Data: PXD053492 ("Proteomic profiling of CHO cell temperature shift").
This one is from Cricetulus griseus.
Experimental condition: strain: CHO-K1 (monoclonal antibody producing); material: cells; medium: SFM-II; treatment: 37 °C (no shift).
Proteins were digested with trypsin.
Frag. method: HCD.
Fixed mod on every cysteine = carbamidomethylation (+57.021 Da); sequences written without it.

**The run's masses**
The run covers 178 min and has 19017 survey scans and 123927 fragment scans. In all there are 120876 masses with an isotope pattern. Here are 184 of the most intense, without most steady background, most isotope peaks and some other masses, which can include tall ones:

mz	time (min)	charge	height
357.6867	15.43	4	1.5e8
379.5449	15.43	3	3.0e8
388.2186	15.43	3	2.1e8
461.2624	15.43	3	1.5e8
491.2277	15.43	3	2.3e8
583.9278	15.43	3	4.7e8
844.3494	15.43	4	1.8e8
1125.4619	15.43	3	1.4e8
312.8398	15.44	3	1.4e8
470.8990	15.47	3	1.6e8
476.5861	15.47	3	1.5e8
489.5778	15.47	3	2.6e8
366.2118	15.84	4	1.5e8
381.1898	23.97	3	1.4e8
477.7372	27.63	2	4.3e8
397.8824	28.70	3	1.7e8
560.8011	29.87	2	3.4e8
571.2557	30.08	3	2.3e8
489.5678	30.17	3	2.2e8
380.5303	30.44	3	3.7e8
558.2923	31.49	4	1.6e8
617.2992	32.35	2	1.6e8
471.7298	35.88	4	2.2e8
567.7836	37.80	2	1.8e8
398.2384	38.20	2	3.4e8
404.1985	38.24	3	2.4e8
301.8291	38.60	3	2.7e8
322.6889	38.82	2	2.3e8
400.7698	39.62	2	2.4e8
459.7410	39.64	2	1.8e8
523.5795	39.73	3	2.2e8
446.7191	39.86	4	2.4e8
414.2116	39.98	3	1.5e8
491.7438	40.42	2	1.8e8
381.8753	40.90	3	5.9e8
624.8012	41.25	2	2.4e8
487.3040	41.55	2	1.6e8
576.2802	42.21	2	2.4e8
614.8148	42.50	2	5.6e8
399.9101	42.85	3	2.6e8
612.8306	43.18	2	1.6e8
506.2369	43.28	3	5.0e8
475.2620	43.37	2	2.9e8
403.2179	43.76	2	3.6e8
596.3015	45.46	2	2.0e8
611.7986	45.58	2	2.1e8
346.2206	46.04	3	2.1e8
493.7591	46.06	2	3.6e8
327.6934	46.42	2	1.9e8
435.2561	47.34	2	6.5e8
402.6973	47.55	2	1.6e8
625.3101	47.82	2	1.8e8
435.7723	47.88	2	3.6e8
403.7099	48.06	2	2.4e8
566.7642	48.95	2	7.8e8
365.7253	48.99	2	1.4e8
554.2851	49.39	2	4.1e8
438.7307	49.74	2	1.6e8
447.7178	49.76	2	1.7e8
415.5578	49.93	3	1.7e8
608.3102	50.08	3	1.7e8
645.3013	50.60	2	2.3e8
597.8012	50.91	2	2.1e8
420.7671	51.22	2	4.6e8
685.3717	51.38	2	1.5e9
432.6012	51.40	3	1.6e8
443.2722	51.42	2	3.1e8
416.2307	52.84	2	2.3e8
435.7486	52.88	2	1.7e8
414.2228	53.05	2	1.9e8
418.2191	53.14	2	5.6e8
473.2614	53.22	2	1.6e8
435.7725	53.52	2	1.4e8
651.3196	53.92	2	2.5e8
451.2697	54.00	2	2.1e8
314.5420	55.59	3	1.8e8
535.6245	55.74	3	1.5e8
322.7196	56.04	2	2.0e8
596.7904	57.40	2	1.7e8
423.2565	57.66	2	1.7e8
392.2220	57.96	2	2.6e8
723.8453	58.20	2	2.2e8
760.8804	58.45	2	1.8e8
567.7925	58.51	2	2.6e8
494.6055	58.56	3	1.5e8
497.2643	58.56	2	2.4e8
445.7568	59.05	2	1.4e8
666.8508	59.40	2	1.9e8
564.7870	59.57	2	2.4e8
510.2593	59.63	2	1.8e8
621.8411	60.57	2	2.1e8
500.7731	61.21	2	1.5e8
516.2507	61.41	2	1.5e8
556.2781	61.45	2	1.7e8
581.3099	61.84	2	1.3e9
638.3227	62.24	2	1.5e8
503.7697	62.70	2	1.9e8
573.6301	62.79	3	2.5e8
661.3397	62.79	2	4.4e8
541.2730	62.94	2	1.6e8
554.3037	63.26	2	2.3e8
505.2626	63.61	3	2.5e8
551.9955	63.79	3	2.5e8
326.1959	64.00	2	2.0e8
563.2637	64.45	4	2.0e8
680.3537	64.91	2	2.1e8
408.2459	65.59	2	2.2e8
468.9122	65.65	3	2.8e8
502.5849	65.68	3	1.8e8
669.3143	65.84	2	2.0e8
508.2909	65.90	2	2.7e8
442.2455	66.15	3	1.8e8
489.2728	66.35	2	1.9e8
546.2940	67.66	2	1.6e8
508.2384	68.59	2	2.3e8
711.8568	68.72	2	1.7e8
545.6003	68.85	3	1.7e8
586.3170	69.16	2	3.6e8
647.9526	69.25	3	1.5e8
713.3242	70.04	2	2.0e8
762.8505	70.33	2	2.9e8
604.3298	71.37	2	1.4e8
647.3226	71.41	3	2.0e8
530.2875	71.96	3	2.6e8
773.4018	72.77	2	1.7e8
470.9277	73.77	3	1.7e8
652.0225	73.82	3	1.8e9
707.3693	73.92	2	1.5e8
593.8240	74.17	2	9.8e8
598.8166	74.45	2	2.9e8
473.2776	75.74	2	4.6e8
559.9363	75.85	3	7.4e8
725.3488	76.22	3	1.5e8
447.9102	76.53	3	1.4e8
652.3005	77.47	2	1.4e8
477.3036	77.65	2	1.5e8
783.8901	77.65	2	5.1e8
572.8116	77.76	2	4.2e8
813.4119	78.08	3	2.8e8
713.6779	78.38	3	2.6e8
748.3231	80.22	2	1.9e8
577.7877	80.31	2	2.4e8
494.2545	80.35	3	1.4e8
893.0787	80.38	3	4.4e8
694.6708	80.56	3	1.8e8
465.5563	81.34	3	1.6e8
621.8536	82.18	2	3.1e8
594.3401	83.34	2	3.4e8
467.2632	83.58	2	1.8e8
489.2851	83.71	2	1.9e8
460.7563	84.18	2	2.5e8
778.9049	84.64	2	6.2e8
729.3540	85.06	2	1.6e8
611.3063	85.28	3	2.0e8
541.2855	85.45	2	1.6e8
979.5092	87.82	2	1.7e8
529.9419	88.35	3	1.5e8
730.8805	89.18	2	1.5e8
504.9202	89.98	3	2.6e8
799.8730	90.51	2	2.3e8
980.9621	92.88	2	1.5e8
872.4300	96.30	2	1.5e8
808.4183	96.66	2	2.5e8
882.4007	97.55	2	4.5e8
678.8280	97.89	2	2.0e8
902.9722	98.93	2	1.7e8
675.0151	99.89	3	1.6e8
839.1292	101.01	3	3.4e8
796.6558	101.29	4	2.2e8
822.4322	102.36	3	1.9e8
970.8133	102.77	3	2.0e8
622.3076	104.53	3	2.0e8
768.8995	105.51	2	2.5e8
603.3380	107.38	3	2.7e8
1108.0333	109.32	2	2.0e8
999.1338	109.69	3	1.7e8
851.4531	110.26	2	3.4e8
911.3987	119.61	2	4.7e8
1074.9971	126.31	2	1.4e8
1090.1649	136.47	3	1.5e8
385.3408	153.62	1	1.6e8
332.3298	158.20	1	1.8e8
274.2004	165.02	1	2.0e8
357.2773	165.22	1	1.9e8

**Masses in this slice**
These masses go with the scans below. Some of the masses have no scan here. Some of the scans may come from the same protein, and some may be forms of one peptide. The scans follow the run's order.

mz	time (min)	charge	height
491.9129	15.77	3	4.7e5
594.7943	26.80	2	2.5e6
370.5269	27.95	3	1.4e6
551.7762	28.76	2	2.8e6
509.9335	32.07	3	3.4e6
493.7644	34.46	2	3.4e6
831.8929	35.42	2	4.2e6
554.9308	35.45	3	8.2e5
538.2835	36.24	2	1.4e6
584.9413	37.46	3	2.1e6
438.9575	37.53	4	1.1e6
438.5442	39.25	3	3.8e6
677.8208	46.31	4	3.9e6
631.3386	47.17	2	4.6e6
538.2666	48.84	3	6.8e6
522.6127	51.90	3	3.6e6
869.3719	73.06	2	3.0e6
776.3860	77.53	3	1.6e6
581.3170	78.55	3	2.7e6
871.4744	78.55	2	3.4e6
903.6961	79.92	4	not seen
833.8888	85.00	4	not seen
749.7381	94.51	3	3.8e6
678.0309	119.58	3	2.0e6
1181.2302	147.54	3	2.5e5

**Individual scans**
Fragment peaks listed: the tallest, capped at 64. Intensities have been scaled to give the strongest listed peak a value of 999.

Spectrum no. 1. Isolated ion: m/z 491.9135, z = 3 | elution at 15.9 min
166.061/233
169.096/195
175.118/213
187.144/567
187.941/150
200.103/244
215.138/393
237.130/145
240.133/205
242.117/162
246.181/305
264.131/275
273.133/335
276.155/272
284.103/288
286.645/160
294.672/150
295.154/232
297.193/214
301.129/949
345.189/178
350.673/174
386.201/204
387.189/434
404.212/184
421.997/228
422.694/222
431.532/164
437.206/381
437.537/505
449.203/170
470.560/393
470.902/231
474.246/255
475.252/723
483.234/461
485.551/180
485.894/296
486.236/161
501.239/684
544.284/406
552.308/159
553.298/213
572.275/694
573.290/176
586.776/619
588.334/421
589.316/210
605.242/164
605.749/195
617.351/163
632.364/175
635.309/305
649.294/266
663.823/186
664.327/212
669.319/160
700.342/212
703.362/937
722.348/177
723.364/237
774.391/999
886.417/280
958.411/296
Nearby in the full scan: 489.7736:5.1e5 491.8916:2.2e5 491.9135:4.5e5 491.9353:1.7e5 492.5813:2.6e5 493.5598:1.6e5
First choice: ERSQAQADLAQEK - 0.99
Source protein: Nuclear mitotic apparatus protein 1 (A0A8C2MUW6)
What each peak is: 276.155 is y2, 404.212 is y3, 475.252 is y4, 588.334 is y5, 294.672 is y5^2+, 703.362 is y6, 774.391 is y7, 501.239 is b4, 572.275 is b5, 286.645 is b5^2+, 700.342 is b6, 350.673 is b6^2+, 886.417 is b8, 664.327 is b12^2+, 386.201 is y3-H2O, 387.189 is y3-NH3, 483.234 is b4-H2O, 242.117 is b4-H2O^2+, 345.189 is a3, 544.284 is a5, 486.236 is prec-NH3^3+

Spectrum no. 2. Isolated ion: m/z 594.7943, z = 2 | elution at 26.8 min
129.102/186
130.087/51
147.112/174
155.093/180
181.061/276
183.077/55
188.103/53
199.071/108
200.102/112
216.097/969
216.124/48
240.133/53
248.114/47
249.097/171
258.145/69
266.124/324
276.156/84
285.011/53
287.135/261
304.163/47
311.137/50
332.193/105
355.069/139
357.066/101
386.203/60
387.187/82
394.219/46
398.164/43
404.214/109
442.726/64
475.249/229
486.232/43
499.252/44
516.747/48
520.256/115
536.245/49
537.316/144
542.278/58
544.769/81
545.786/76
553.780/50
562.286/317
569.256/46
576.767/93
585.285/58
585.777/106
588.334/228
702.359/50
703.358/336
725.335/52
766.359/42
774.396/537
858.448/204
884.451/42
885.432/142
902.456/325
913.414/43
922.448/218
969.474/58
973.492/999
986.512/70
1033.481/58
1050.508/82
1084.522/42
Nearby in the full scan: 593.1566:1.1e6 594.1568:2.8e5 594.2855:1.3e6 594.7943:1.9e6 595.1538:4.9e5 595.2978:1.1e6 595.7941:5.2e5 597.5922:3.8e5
Compared with scan 1, this peptide measures about 285.14 Da lighter. Shared peaks include that scan's y2, y3, y4, y5, y6 and y7. Shifted by that mass: scan 1's b4 to 216.097 (b2 here), b5 to 287.135 (b3 here).
First choice: SQAQADLAQEK - 0.99
Source protein: Nuclear mitotic apparatus protein 1 (A0A8C2MUW6)
What each peak is: 147.112 is y1, 276.156 is y2, 404.214 is y3, 475.249 is y4, 588.334 is y5, 703.358 is y6, 774.396 is y7, 902.456 is y8, 973.492 is y9, 216.097 is b2, 287.135 is b3, 486.232 is b5, 129.102 is y1-H2O, 130.087 is y1-NH3, 258.145 is y2-H2O, 386.203 is y3-H2O, 387.187 is y3-NH3, 884.451 is y8-H2O, 885.432 is y8-NH3, 442.726 is y8-H2O^2+, 1084.522 is y10-NH3, 542.278 is y10-H2O^2+, 199.071 is b2-NH3, 398.164 is b4-NH3, 188.103 is a2, 200.102 is int(QA)

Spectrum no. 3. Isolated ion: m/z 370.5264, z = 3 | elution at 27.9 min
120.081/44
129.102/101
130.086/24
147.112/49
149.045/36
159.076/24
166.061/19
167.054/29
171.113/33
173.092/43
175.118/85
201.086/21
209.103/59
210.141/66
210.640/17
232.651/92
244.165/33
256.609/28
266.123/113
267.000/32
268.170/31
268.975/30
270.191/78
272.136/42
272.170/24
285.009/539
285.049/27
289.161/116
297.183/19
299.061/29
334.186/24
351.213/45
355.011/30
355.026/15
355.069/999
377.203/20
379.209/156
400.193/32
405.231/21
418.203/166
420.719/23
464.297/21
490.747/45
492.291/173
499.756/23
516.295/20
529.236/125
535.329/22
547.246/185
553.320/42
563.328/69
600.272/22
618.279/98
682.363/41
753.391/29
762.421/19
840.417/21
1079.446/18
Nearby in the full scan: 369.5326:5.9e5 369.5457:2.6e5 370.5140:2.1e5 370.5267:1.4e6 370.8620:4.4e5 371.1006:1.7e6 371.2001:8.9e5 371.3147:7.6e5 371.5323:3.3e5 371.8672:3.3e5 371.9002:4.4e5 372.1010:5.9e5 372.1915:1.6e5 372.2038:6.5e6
First choice: AHGLLAEENR - 0.99
Source protein: Nuclear mitotic apparatus protein 1 (A0A8C2MUW6)
What each peak is: 175.118 is y1, 289.161 is y2, 418.203 is y3, 547.246 is y4, 618.279 is y5, 209.103 is b2, 266.123 is b3, 379.209 is b4, 492.291 is b5, 563.328 is b6, 272.136 is y2-NH3, 400.193 is y3-H2O, 529.236 is y4-H2O, 600.272 is y5-H2O, 351.213 is a4, 464.297 is a5, 535.329 is a6

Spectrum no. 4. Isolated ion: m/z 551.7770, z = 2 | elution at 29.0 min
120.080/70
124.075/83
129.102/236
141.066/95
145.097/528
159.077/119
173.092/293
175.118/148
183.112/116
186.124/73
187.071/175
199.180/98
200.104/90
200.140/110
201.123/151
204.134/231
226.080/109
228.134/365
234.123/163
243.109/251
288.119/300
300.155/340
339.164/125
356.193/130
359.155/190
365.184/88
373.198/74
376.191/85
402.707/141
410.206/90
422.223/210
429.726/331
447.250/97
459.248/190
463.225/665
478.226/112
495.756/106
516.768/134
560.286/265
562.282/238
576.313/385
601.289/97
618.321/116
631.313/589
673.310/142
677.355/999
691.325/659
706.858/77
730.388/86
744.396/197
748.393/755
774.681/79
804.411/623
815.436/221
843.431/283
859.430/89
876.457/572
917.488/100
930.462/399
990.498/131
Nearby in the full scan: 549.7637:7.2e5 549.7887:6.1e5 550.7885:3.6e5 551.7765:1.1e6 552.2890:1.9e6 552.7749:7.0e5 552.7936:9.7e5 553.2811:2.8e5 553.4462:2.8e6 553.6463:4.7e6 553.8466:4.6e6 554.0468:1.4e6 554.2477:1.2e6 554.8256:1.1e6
First choice: TADALAEQQR - 0.99
Source protein: Nuclear mitotic apparatus protein 1 (A0A8C2MUW6)
What each peak is: 175.118 is y1, 631.313 is y5, 744.396 is y6, 815.436 is y7, 930.462 is y8, 173.092 is b2, 288.119 is b3, 359.155 is b4, 145.097 is a2, 300.155 is int(DAL)

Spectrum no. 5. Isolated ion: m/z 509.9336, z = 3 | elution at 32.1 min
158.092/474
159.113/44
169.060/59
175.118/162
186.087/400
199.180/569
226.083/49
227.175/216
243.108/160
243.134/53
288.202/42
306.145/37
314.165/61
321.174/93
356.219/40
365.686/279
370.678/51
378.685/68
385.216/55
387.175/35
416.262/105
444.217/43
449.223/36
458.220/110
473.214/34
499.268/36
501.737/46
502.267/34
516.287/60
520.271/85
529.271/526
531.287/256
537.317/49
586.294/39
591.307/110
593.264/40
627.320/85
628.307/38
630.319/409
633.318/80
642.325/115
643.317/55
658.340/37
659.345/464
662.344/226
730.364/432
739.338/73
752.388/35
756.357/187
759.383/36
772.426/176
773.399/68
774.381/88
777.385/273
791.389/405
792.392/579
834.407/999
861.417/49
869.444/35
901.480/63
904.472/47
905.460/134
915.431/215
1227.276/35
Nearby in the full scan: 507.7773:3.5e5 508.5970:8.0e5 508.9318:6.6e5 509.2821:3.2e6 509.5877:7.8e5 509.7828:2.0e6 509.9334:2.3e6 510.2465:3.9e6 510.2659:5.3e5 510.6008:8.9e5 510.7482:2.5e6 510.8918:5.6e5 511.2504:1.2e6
First choice: KQQNQELQDQLR - 0.99
Source protein: Nuclear mitotic apparatus protein 1 (A0A8C2MUW6)
What each peak is: 175.118 is y1, 288.202 is y2, 416.262 is y3, 531.287 is y4, 659.345 is y5, 772.426 is y6, 901.480 is y7, 385.216 is b3, 499.268 is b4, 627.320 is b5, 314.165 is b5^2+, 756.357 is b6, 378.685 is b6^2+, 869.444 is b7, 158.092 is y1-NH3, 642.325 is y5-NH3, 321.174 is y5-H2O^2+, 739.338 is b6-NH3
Likely co-fragmented peptide: LLEAAAQSSK [z=2] - 227.175 is b2, 356.219 is b3, 520.271 is y5, 591.307 is y6, 662.344 is y7, 791.389 is y8, 904.472 is y9

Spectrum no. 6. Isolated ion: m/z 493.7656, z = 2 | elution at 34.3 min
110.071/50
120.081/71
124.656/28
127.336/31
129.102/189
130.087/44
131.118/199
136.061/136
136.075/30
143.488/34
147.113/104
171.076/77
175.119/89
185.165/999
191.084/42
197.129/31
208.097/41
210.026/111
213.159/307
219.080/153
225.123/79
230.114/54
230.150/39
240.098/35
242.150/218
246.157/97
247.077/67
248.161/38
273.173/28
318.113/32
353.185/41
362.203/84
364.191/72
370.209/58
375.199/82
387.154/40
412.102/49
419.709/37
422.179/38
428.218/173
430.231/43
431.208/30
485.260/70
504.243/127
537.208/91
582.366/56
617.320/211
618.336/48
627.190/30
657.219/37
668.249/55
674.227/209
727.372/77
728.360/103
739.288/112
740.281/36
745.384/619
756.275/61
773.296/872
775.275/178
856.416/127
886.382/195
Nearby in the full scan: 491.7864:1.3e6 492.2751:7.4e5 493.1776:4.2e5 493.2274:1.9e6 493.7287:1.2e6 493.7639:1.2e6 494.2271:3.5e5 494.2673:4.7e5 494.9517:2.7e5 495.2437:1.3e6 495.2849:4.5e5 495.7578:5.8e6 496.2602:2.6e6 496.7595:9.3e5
First choice: LQQLEEAR - 0.99
Source protein: Nuclear mitotic apparatus protein 1 (A0A8C2MUW6)
What each peak is: 175.119 is y1, 246.157 is y2, 375.199 is y3, 504.243 is y4, 617.320 is y5, 745.384 is y6, 242.150 is b2, 370.209 is b3, 727.372 is y6-H2O, 728.360 is y6-NH3, 364.191 is y6-H2O^2+, 856.416 is y7-NH3, 428.218 is y7-H2O^2+, 225.123 is b2-NH3, 353.185 is b3-NH3

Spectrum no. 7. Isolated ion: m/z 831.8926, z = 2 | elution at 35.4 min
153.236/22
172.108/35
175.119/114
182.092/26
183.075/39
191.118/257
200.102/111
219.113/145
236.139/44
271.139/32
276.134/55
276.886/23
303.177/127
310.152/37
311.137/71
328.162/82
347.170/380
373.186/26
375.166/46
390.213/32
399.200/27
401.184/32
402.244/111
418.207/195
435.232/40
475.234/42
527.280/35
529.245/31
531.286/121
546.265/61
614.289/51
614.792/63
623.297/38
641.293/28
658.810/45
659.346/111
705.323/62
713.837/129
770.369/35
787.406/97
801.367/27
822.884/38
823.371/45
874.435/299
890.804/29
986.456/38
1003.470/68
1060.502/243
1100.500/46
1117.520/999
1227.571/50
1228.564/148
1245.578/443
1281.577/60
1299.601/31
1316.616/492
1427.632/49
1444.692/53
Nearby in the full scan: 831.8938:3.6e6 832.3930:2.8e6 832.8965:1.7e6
First choice: AFQAQGGESQQEVQR - 0.99
Source protein: Nuclear mitotic apparatus protein 1 (A0A8C2MUW6)
What each peak is: 175.119 is y1, 303.177 is y2, 402.244 is y3, 531.286 is y4, 659.346 is y5, 787.406 is y6, 874.435 is y7, 1003.470 is y8, 1060.502 is y9, 1117.520 is y10, 1245.578 is y11, 623.297 is y11^2+, 1316.616 is y12, 658.810 is y12^2+, 219.113 is b2, 347.170 is b3, 418.207 is b4, 546.265 is b5, 770.369 is y6-NH3, 986.456 is y8-NH3, 1100.500 is y10-NH3, 1227.571 is y11-H2O, 614.289 is y11-H2O^2+, 713.837 is y13-H2O^2+, 401.184 is b4-NH3, 191.118 is a2, 390.213 is a4, 822.884 is prec-H2O^2+, 172.108 is int(QA-CO), 200.102 is int(QA), 276.134 is int(FQ), 328.162 is int(QAQ), 614.792 is y11-H2O^2+ M+1

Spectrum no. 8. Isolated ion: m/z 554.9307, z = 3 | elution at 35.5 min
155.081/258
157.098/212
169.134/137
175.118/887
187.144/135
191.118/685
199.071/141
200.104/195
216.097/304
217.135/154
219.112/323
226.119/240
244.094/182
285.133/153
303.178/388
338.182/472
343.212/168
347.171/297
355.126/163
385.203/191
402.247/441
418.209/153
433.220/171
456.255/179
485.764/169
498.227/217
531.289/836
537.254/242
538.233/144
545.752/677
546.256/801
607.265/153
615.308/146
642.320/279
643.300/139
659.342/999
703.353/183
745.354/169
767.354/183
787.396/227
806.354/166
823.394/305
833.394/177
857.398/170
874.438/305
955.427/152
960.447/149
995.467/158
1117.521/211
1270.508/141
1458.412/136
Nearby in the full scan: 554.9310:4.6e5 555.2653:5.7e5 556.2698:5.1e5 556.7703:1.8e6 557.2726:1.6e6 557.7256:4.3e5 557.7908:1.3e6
Same neutral mass as scan 7, in a different charge state and at about the same time. Recurring here: scan 7's y1, y2, y3, y4, y5, y6, y7 and y10.
First choice: AFQAQGGESQQEVQR - 0.99
Source protein: Nuclear mitotic apparatus protein 1 (A0A8C2MUW6)
What each peak is: 175.118 is y1, 303.178 is y2, 402.247 is y3, 531.289 is y4, 659.342 is y5, 787.396 is y6, 874.438 is y7, 1117.521 is y10, 219.112 is b2, 347.171 is b3, 418.209 is b4, 642.320 is y5-NH3, 385.203 is y6-H2O^2+, 191.118 is a2, 200.104 is int(QA), 216.097 is int(SQ), 244.094 is int(GGE)

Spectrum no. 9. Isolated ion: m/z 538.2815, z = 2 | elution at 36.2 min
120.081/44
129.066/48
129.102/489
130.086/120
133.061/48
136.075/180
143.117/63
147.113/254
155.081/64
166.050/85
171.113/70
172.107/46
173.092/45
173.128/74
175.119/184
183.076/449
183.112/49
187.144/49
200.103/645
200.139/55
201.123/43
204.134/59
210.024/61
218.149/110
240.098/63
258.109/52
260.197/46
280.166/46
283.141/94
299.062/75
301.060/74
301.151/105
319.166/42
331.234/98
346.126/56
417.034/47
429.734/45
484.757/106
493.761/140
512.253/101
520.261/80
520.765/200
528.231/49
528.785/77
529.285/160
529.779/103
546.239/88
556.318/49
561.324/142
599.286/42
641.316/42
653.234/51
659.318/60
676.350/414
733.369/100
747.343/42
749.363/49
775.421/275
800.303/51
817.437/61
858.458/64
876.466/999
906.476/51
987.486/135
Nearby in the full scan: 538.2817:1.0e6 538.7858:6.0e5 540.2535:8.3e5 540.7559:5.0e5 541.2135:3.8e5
First choice: AQTVDTEIAK - 0.99
Source protein: Serine/threonine-protein phosphatase 4 regulatory subunit 1 (A0A8C2LFM3)
What each peak is: 147.113 is y1, 218.149 is y2, 331.234 is y3, 561.324 is y5, 676.350 is y6, 775.421 is y7, 876.466 is y8, 200.103 is b2, 301.151 is b3, 129.102 is y1-H2O, 130.086 is y1-NH3, 200.139 is y2-H2O, 201.123 is y2-NH3, 659.318 is y6-NH3, 858.458 is y8-H2O, 429.734 is y8-H2O^2+, 493.761 is y9-H2O^2+, 183.076 is b2-NH3, 283.141 is b3-H2O, 172.107 is a2, 346.126 is int(DTE)

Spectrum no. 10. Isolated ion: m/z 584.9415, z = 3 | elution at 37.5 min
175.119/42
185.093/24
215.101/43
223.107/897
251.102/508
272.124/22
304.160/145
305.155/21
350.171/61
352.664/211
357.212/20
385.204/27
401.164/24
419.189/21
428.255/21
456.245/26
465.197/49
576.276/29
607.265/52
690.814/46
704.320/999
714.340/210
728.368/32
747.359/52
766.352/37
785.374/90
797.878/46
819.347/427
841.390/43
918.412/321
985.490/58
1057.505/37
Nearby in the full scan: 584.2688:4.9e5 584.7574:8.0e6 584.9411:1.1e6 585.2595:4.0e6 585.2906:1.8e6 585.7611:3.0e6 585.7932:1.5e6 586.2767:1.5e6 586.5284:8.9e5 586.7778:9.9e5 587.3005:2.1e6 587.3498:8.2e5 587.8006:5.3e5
First choice: ASTLDAHEEASSIEHR - 0.90
Source protein: Serine/threonine-protein phosphatase 4 regulatory subunit 1 (A0A8C2LFM3)
What each peak is: 175.119 is y1, 728.368 is y6, 1057.505 is y9, 690.814 is y12^2+, 747.359 is y13^2+, 797.878 is y14^2+, 841.390 is y15^2+

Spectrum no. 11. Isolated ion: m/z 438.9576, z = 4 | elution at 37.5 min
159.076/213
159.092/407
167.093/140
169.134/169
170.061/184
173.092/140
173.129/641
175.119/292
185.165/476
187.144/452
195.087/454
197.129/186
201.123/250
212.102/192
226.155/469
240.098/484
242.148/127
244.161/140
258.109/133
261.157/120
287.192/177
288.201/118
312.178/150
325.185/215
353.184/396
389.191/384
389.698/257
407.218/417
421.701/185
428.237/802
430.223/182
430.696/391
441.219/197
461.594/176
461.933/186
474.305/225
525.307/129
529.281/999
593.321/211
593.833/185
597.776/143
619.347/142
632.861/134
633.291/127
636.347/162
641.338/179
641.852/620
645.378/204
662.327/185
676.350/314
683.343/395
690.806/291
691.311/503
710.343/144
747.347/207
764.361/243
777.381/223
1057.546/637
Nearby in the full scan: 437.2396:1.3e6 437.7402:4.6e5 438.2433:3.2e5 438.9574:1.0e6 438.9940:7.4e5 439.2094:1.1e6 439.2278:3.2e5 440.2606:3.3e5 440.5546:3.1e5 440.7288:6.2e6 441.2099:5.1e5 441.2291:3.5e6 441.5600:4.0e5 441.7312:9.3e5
The same neutral mass as scan 10, in a different charge state and at about the same time. Shared peaks include scan 10's y1, y12^2+ and y13^2+.
First choice: ASTLDAHEEASSIEHR - 0.90
Source protein: Serine/threonine-protein phosphatase 4 regulatory subunit 1 (A0A8C2LFM3)
What each peak is: 175.119 is y1, 312.178 is y2, 441.219 is y3, 641.338 is y5, 597.776 is y10^2+, 633.291 is y11^2+, 690.806 is y12^2+, 747.347 is y13^2+, 159.076 is b2

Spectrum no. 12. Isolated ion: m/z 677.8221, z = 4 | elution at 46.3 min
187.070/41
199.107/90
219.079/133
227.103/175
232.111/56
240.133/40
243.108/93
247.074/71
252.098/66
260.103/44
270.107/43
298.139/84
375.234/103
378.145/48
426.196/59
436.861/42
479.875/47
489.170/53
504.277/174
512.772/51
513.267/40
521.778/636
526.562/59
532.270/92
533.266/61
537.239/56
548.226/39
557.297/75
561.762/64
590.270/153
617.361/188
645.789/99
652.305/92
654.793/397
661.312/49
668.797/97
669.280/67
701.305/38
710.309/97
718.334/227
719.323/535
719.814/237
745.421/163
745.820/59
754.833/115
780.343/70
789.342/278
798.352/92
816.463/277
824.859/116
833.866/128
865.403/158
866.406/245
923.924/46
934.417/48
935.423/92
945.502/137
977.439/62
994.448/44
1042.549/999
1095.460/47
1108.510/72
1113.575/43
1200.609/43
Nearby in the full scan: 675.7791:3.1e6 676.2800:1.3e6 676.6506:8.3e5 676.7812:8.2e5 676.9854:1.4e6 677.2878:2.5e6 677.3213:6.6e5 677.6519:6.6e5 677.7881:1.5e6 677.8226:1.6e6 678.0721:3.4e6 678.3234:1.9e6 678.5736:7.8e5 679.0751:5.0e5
First choice: EKEQHPAGSTGGEEASAPEAQLETVR - 0.99
Source protein: Nuclear mitotic apparatus protein 1 (A0A8C2MUW6)
What each peak is: 375.234 is y3, 504.277 is y4, 617.361 is y5, 745.421 is y6, 816.463 is y7, 945.502 is y8, 1042.549 is y9, 521.778 is y9^2+, 1113.575 is y10, 557.297 is y10^2+, 1200.609 is y11, 652.305 is b5, 561.762 is b11^2+, 590.270 is b12^2+, 654.793 is b13^2+, 436.861 is b13^3+, 719.323 is b14^2+, 479.875 is b14^3+, 754.833 is b15^2+, 798.352 is b16^2+, 833.866 is b17^2+, 512.772 is y9-H2O^2+, 513.267 is y9-NH3^2+, 240.133 is b2-H2O, 645.789 is b13-H2O^2+, 710.309 is b14-H2O^2+, 745.820 is b15-H2O^2+, 789.342 is b16-H2O^2+, 824.859 is b17-H2O^2+, 187.070 is int(GE), 199.107 is int(PE-CO), 227.103 is int(PE), 298.139 is int(APE), 426.196 is int(PEAQ)
Likely co-fragmented peptide: DMNQFGEGEQAK [z=2] - 247.074 is b2, 532.270 is y5, 661.312 is y6, 718.334 is y7, 865.403 is y8

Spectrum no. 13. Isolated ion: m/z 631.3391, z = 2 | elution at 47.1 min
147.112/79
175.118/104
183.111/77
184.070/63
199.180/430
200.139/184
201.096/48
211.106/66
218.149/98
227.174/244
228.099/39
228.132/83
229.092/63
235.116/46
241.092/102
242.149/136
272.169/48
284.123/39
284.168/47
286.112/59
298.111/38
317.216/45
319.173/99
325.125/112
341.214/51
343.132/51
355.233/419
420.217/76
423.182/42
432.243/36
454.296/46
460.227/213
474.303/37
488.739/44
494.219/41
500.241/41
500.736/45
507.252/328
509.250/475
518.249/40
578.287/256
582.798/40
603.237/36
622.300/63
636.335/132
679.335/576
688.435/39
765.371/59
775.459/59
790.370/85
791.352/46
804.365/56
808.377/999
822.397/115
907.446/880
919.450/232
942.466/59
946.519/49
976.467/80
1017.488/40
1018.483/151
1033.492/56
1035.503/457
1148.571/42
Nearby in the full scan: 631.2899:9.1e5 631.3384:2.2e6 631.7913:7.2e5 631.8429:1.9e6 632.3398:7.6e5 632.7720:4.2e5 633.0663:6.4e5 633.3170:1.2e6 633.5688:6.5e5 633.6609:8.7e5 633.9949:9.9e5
First choice: LLQVETASSSAR - 0.99
Source protein: Nuclear mitotic apparatus protein 1 (A0A8C2MUW6)
What each peak is: 175.118 is y1, 420.217 is y4, 507.252 is y5, 578.287 is y6, 679.335 is y7, 808.377 is y8, 907.446 is y9, 1035.503 is y10, 518.249 is y10^2+, 227.174 is b2, 355.233 is b3, 454.296 is b4, 790.370 is y8-H2O, 791.352 is y8-NH3, 1017.488 is y10-H2O, 1018.483 is y10-NH3, 509.250 is y10-H2O^2+, 199.180 is a2, 200.139 is int(QV-CO), 228.132 is int(QV), 242.149 is int(LQ), 341.214 is int(LQV)
Likely co-fragmented peptide: GGGGGGPGEGFDVAK [z=2] - 147.112 is y1, 218.149 is y2, 229.092 is b4, 286.112 is b5, 317.216 is y3, 343.132 is b6, 432.243 is y4, 636.335 is y6, 765.371 is y7, 822.397 is y8, 919.450 is y9, 976.467 is y10, 1033.492 is y11

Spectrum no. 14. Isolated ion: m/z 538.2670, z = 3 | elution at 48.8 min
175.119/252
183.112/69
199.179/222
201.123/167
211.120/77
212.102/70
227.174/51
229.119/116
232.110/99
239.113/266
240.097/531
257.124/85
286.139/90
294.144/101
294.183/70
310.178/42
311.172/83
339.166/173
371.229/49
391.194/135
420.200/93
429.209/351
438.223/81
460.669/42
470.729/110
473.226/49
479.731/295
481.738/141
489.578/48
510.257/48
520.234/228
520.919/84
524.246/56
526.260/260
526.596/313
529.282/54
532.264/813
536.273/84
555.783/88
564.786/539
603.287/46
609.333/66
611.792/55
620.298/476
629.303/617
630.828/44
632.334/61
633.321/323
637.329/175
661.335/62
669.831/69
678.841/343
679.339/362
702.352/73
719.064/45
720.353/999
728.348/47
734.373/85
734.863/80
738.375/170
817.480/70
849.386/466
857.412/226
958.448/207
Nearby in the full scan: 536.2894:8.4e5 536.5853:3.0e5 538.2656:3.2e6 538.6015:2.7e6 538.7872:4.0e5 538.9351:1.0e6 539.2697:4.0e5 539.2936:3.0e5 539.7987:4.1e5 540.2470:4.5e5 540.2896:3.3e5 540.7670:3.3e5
First choice: QQVEGLTHSLESER - 0.99
Source protein: Nuclear mitotic apparatus protein 1 (A0A8C2MUW6)
What each peak is: 175.119 is y1, 391.194 is y3, 520.234 is y4, 633.321 is y5, 720.353 is y6, 857.412 is y7, 429.209 is y7^2+, 958.448 is y8, 479.731 is y8^2+, 536.273 is y9^2+, 564.786 is y10^2+, 629.303 is y11^2+, 678.841 is y12^2+, 257.124 is b2, 702.352 is y6-H2O, 420.200 is y7-H2O^2+, 470.729 is y8-H2O^2+, 555.783 is y10-H2O^2+, 620.298 is y11-H2O^2+, 669.831 is y12-H2O^2+, 239.113 is b2-H2O, 240.097 is b2-NH3, 339.166 is b3-NH3, 524.246 is b5-H2O, 637.329 is b6-H2O, 738.375 is b7-H2O, 438.223 is b8-H2O^2+, 481.738 is b9-H2O^2+, 603.287 is b11-NH3^2+, 532.264 is prec-H2O^3+, 183.112 is int(SL-H2O), 201.123 is int(SL), 229.119 is int(VE), 286.139 is int(VEG), 679.339 is y12^2+ M+1

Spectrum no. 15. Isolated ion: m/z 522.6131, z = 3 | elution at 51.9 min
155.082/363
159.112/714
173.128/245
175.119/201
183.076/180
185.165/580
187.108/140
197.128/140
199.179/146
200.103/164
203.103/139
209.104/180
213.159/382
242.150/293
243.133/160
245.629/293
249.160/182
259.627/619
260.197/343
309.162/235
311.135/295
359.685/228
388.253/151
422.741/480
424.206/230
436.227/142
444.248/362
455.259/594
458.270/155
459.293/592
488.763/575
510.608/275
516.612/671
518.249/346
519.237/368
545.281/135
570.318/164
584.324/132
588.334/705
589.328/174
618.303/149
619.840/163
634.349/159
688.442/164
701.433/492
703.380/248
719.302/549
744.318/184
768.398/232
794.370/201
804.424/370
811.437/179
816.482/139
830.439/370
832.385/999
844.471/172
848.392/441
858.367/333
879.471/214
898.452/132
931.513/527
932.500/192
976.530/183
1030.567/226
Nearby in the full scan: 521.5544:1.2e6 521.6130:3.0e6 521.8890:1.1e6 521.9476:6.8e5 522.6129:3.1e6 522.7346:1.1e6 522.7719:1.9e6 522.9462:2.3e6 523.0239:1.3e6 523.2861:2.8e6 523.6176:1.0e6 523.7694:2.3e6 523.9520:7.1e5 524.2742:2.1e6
First choice: QAQAHVTELEAQLK - 0.99
Source protein: Nuclear mitotic apparatus protein 1 (A0A8C2MUW6)
What each peak is: 260.197 is y2, 388.253 is y3, 459.293 is y4, 588.334 is y5, 701.433 is y6, 931.513 is y8, 1030.567 is y9, 584.324 is y10^2+, 619.840 is y11^2+, 200.103 is b2, 570.318 is y5-H2O, 183.076 is b2-NH3, 311.135 is b3-NH3, 518.249 is b5-H2O, 519.237 is b5-NH3, 259.627 is b5-H2O^2+, 618.303 is b6-NH3, 309.162 is b6-H2O^2+, 359.685 is b7-H2O^2+, 848.392 is b8-NH3, 424.206 is b8-H2O^2+, 516.612 is prec-H2O^3+, 436.227 is int(QAHV)

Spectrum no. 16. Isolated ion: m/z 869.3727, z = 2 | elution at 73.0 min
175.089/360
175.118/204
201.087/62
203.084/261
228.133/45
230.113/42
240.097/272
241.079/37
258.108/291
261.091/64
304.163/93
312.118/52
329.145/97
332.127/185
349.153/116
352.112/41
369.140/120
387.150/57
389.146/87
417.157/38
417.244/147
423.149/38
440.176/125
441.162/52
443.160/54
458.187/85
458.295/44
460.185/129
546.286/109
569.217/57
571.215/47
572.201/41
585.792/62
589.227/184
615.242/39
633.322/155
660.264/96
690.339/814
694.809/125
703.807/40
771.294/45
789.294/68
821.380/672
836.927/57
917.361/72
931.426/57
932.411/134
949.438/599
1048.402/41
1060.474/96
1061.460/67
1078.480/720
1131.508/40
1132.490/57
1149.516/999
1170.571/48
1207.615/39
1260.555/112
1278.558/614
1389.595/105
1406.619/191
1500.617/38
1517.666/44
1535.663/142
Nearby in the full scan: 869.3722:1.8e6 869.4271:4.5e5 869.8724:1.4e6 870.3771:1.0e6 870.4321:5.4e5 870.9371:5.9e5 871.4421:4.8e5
First choice: AMEQEAEQMGSELER - 0.99
Source protein: Nuclear mitotic apparatus protein 1 (A0A8C2MUW6)
What each peak is: 175.118 is y1, 304.163 is y2, 417.244 is y3, 546.286 is y4, 633.322 is y5, 690.339 is y6, 821.380 is y7, 949.438 is y8, 1078.480 is y9, 1149.516 is y10, 1278.558 is y11, 1406.619 is y12, 703.807 is y12^2+, 1535.663 is y13, 203.084 is b2, 332.127 is b3, 460.185 is b4, 589.227 is b5, 660.264 is b6, 917.361 is b8, 1048.402 is b9, 931.426 is y8-H2O, 932.411 is y8-NH3, 1060.474 is y9-H2O, 1061.460 is y9-NH3, 1131.508 is y10-H2O, 1132.490 is y10-NH3, 1260.555 is y11-H2O, 1389.595 is y12-NH3, 694.809 is y12-H2O^2+, 443.160 is b4-NH3, 571.215 is b5-H2O, 572.201 is b5-NH3, 771.294 is b7-H2O, 175.089 is a2, 201.087 is int(EA), 230.113 is int(EQ-CO), 240.097 is int(EQ-H2O), 258.108 is int(EQ), 261.091 is int(ME), 329.145 is int(QEA), 369.140 is int(EQE-H2O), 387.150 is int(EQE), 389.146 is int(MEQ), 458.187 is int(EQEA)

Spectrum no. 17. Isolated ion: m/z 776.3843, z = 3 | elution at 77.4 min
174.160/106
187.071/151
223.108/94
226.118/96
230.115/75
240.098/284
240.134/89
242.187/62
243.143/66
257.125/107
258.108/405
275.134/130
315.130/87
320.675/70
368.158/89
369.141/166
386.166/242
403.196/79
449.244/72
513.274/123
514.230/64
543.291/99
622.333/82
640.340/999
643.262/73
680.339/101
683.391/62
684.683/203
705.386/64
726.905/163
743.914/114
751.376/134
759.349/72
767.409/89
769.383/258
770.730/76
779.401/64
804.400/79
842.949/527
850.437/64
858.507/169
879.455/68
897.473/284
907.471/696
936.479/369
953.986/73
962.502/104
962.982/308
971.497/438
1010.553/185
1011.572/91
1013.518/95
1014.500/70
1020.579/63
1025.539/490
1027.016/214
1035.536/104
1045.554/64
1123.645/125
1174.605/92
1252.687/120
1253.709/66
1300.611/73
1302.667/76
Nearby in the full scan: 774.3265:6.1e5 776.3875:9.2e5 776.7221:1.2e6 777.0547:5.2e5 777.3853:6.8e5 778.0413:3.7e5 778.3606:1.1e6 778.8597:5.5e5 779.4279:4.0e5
First choice: AGEQQEMTSLELLKEPPGAGNK - 0.99
Source protein: Nuclear mitotic apparatus protein 1 (A0A8C2MUW6)
What each peak is: 543.291 is y6, 640.340 is y7, 320.675 is y7^2+, 769.383 is y8, 897.473 is y9, 449.244 is y9^2+, 1010.553 is y10, 1123.645 is y11, 1252.687 is y12, 683.391 is y13^2+, 726.905 is y14^2+, 842.949 is y16^2+, 907.471 is y17^2+, 971.497 is y18^2+, 1035.536 is y19^2+, 258.108 is b3, 386.166 is b4, 514.230 is b5, 643.262 is b6, 243.143 is y2-H2O, 751.376 is y8-H2O, 879.455 is y9-H2O, 962.502 is y18-H2O^2+, 962.982 is y18-NH3^2+, 1027.016 is y19-NH3^2+, 240.098 is b3-H2O, 368.158 is b4-H2O, 369.141 is b4-NH3, 230.115 is a3, 187.071 is int(GE), 226.118 is int(PGA), 242.187 is int(LK), 257.125 is int(QQ), 315.130 is int(GEQ)

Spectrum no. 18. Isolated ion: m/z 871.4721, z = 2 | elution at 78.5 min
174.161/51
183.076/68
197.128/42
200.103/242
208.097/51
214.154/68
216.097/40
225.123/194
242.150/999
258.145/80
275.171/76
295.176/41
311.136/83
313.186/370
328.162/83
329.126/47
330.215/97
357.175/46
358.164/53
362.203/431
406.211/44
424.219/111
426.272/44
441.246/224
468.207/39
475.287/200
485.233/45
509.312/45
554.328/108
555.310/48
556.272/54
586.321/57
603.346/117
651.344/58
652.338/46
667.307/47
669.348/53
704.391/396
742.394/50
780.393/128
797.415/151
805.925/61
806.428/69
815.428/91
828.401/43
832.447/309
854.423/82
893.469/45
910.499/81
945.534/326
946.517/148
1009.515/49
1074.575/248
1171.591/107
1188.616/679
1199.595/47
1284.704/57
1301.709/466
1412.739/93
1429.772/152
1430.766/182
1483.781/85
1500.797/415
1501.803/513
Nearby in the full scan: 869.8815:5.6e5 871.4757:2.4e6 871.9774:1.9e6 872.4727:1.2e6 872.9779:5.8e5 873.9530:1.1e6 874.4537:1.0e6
First choice: LQAQLNELQTQLSQK - 0.99
Source protein: Nuclear mitotic apparatus protein 1 (A0A8C2MUW6)
What each peak is: 275.171 is y2, 362.203 is y3, 475.287 is y4, 603.346 is y5, 704.391 is y6, 832.447 is y7, 945.534 is y8, 1074.575 is y9, 1188.616 is y10, 1301.709 is y11, 1429.772 is y12, 1500.797 is y13, 242.150 is b2, 313.186 is b3, 441.246 is b4, 554.328 is b5, 797.415 is b7, 910.499 is b8, 258.145 is y2-NH3, 586.321 is y5-NH3, 815.428 is y7-NH3, 1171.591 is y10-NH3, 1412.739 is y12-NH3, 1483.781 is y13-NH3, 742.394 is y13-NH3^2+, 805.925 is y14-H2O^2+, 806.428 is y14-NH3^2+, 225.123 is b2-NH3, 295.176 is b3-H2O, 424.219 is b4-NH3, 780.393 is b7-NH3, 893.469 is b8-NH3, 214.154 is a2, 200.103 is int(QA), 216.097 is int(SQ), 328.162 is int(QAQ), 357.175 is int(LNE), 485.233 is int(QLNE), 1430.766 is y12 M+1, 1501.803 is y13 M+1

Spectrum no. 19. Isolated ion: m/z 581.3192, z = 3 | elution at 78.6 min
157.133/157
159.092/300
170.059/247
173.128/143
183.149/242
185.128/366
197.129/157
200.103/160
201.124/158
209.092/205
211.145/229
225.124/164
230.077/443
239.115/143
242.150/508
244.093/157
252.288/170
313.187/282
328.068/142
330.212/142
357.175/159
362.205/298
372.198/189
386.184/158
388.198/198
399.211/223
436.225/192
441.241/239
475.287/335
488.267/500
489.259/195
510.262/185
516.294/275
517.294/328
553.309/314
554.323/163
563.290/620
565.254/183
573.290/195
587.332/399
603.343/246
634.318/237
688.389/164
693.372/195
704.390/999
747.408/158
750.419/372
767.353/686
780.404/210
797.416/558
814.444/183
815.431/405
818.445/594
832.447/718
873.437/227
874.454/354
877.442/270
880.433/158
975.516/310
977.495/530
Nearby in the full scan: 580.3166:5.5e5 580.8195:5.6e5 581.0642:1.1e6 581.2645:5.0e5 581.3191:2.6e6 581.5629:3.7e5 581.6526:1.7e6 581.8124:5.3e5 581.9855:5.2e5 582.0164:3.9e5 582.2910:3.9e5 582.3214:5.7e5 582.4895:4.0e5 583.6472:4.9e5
Same neutral mass as scan 18, in a different charge state and at about the same time. Shared peaks include that scan's b4, b5, b7, y3, y4, y5, y6 and y7.
First choice: LQAQLNELQTQLSQK - 0.99
Source protein: Nuclear mitotic apparatus protein 1 (A0A8C2MUW6)
What each peak is: 362.205 is y3, 475.287 is y4, 603.343 is y5, 704.390 is y6, 832.447 is y7, 242.150 is b2, 313.187 is b3, 441.241 is b4, 554.323 is b5, 797.416 is b7, 814.444 is y7-H2O, 815.431 is y7-NH3, 225.124 is b2-NH3, 780.404 is b7-NH3, 357.175 is int(LNE)

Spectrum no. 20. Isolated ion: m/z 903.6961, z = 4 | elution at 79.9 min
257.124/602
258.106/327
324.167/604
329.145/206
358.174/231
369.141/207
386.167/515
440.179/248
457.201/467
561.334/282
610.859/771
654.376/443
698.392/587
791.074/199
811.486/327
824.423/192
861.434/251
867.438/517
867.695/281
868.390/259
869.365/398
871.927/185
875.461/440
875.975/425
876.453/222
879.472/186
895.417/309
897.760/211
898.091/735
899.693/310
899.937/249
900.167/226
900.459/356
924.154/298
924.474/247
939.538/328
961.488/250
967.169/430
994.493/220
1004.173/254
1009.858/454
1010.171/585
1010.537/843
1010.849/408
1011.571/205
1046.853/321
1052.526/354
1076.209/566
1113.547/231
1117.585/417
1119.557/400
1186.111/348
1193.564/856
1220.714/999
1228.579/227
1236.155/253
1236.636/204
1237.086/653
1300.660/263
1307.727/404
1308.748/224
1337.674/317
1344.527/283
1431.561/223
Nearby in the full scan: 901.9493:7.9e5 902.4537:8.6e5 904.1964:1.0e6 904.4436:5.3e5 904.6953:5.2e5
First choice: AGQEAQEEAVEVHGEGQIGEQQSPLAQLHTTLAR - 0.90
Source protein: Nuclear mitotic apparatus protein 1 (A0A8C2MUW6)
What each peak is: 561.334 is y5, 698.392 is y6, 811.486 is y7, 939.538 is y8, 1220.714 is y11, 610.859 is y11^2+, 1307.727 is y12, 654.376 is y12^2+, 875.461 is y16^2+, 1117.585 is y21^2+, 1186.111 is y22^2+, 791.074 is y22^3+, 1009.858 is y28^3+, 1052.526 is y29^3+, 1076.209 is y30^3+, 257.124 is b3, 386.167 is b4, 457.201 is b5, 369.141 is b4-NH3, 440.179 is b5-NH3, 358.174 is a4, 329.145 is int(QEA)

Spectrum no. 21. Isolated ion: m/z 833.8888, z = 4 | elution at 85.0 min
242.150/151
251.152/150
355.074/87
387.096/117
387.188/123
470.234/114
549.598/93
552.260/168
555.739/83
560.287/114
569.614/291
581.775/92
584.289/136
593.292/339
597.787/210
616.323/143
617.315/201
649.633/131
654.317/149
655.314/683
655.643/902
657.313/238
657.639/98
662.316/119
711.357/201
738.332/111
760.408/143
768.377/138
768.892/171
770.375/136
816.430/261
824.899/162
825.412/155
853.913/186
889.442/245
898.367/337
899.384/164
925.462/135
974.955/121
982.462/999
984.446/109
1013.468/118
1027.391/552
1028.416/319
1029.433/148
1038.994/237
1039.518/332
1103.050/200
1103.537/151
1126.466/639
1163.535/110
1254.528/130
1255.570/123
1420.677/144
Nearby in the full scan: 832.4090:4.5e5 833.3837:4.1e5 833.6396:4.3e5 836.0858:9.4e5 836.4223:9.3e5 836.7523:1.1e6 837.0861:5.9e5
First choice: HIDIHPENTHILDGNAADLQVECDAFEEK selected as M+2 - 0.99
Source protein: Glucosamine-6-phosphate isomerase (Gnpda1, A0A8C2N460)
What each peak is: 552.260 is y4, 738.332 is y6, 898.367 is y7, 1027.391 is y8, 1126.466 is y9, 1254.528 is y10, 251.152 is b2, 616.323 is b5, 597.787 is b10^2+, 654.317 is b11^2+, 768.377 is b13^2+, 853.913 is b15^2+, 569.614 is b15^3+, 889.442 is b16^2+, 593.292 is b16^3+, 982.462 is b18^2+, 655.314 is b18^3+, 1038.994 is b19^2+, 1103.050 is b20^2+, 387.188 is y3-H2O, 242.150 is int(LQ), 655.643 is b18^3+ M+1

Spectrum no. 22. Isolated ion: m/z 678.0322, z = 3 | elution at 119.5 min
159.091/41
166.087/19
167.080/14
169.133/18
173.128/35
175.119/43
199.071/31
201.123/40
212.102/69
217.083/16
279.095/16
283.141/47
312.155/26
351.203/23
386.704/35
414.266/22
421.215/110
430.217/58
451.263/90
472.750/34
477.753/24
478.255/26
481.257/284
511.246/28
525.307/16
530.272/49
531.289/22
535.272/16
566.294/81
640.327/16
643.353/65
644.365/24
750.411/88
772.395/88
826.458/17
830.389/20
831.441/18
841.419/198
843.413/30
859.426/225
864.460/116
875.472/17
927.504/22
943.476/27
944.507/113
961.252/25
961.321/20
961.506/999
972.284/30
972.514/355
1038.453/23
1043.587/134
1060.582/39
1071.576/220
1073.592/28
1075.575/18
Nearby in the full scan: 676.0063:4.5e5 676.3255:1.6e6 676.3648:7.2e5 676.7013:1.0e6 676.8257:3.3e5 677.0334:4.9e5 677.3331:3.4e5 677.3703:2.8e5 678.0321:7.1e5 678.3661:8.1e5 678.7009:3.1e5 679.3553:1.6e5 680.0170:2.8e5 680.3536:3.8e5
First choice: RFPELESLVPNALDYIR - 0.99
Source protein: U4/U6 small nuclear ribonucleoprotein Prp31 (Prpf31, A0A8C2LMM4)
What each peak is: 175.119 is y1, 451.263 is y3, 566.294 is y4, 750.411 is y6, 864.460 is y7, 961.506 is y8, 481.257 is y8^2+, 1060.582 is y9, 530.272 is b4, 643.353 is b5, 772.395 is b6, 386.704 is b6^2+, 859.426 is b7, 430.217 is b7^2+, 972.514 is b8, 1071.576 is b9, 472.750 is y8-NH3^2+, 841.419 is b7-H2O, 421.215 is b7-H2O^2+, 477.753 is b8-H2O^2+, 1043.587 is a9, 173.128 is int(SL-CO), 199.071 is int(ES-H2O), 201.123 is int(SL), 212.102 is int(PN), 217.083 is int(ES), 279.095 is int(DY), 283.141 is int(PNA), 511.246 is int(PNALD), 478.255 is b8-H2O^2+ M+1

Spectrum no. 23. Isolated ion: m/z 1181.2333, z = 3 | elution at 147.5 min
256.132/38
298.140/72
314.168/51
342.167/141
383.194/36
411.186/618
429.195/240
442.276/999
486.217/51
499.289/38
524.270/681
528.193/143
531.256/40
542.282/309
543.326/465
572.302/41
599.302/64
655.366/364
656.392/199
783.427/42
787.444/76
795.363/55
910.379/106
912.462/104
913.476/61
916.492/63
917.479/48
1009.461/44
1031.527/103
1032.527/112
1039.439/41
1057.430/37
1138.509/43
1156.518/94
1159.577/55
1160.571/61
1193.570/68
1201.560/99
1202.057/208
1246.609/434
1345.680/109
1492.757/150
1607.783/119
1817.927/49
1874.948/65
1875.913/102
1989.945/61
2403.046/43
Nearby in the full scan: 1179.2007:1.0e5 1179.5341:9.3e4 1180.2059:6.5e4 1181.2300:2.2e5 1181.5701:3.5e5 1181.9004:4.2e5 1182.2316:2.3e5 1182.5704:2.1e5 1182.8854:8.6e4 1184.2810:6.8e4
First choice: (+42.01)-ADLSLLQEDLPEDADGPLDFVSQDEMLTPLGR - 0.99
Source protein: Serine/threonine-protein phosphatase 4 regulatory subunit 1 (A0A8C2LFM3)
What each peak is: 442.276 is y4, 543.326 is y5, 787.444 is y7, 916.492 is y8, 1031.527 is y9, 1159.577 is y10, 1246.609 is y11, 1345.680 is y12, 1492.757 is y13, 1607.783 is y14, 1817.927 is y16, 1874.948 is y17, 1989.945 is y18, 1201.560 is y22^2+, 342.167 is b3, 429.195 is b4, 542.282 is b5, 655.366 is b6, 783.427 is b7, 912.462 is b8, 411.186 is b4-H2O, 524.270 is b5-H2O, 314.168 is a3, 383.194 is int(DGPL), 486.217 is int(LQED), 528.193 is int(PEDAD), 1032.527 is y9 M+1, 1160.571 is y10 M+1, 1202.057 is y22^2+ M+1

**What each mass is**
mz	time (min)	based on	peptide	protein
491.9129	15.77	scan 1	ERSQAQADLAQEK	Nuclear mitotic apparatus protein 1 (A0A8C2MUW6)
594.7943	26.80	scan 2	SQAQADLAQEK	Nuclear mitotic apparatus protein 1 (A0A8C2MUW6)
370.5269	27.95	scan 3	AHGLLAEENR	Nuclear mitotic apparatus protein 1 (A0A8C2MUW6)
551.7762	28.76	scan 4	TADALAEQQR	Nuclear mitotic apparatus protein 1 (A0A8C2MUW6)
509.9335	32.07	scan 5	KQQNQELQDQLR	Nuclear mitotic apparatus protein 1 (A0A8C2MUW6)
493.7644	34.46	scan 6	LQQLEEAR	Nuclear mitotic apparatus protein 1 (A0A8C2MUW6)
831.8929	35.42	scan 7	AFQAQGGESQQEVQR	Nuclear mitotic apparatus protein 1 (A0A8C2MUW6)
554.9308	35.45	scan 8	AFQAQGGESQQEVQR	Nuclear mitotic apparatus protein 1 (A0A8C2MUW6)
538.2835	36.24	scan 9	AQTVDTEIAK	Serine/threonine-protein phosphatase 4 regulatory subunit 1 (A0A8C2LFM3)
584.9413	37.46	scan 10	ASTLDAHEEASSIEHR	Serine/threonine-protein phosphatase 4 regulatory subunit 1 (A0A8C2LFM3)
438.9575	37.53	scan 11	ASTLDAHEEASSIEHR	Serine/threonine-protein phosphatase 4 regulatory subunit 1 (A0A8C2LFM3)
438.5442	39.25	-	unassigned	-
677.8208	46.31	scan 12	EKEQHPAGSTGGEEASAPEAQLETVR	Nuclear mitotic apparatus protein 1 (A0A8C2MUW6)
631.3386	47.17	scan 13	LLQVETASSSAR	Nuclear mitotic apparatus protein 1 (A0A8C2MUW6)
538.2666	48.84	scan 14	QQVEGLTHSLESER	Nuclear mitotic apparatus protein 1 (A0A8C2MUW6)
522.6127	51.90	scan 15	QAQAHVTELEAQLK	Nuclear mitotic apparatus protein 1 (A0A8C2MUW6)
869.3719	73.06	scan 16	AMEQEAEQMGSELER	Nuclear mitotic apparatus protein 1 (A0A8C2MUW6)
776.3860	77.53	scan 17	AGEQQEMTSLELLKEPPGAGNK	Nuclear mitotic apparatus protein 1 (A0A8C2MUW6)
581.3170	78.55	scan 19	LQAQLNELQTQLSQK	Nuclear mitotic apparatus protein 1 (A0A8C2MUW6)
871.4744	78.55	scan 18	LQAQLNELQTQLSQK	Nuclear mitotic apparatus protein 1 (A0A8C2MUW6)
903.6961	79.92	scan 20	AGQEAQEEAVEVHGEGQIGEQQSPLAQLHTTLAR	Nuclear mitotic apparatus protein 1 (A0A8C2MUW6)
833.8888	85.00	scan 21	HIDIHPENTHILDGNAADLQVECDAFEEK selected as M+2	Gnpda1
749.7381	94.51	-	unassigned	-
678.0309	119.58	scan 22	RFPELESLVPNALDYIR	Prpf31
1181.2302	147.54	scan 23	(+42.01)-ADLSLLQEDLPEDADGPLDFVSQDEMLTPLGR	Serine/threonine-protein phosphatase 4 regulatory subunit 1 (A0A8C2LFM3)

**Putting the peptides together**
- Scans 1, 2, 3, 4, 5, 6, 7, 8, 12, 13, 14, 15, 16, 17, 18, 19 and 20: 15 peptides of Nuclear mitotic apparatus protein 1 (A0A8C2MUW6). These scans cover residues 663-676, 720-729, 766-773, 840-873, 916-937, 959-973, 1002-1014, 1088-1113, 1141-1154, 1271-1282, 1443-1452, 1574-1603 and 1625-1636 of its 2110 residues.
- Scans 9, 10, 11 and 23: 3 peptides of Serine/threonine-protein phosphatase 4 regulatory subunit 1 (A0A8C2LFM3). These scans cover residues 2-33, 514-529 and 612-621 of its 928 residues.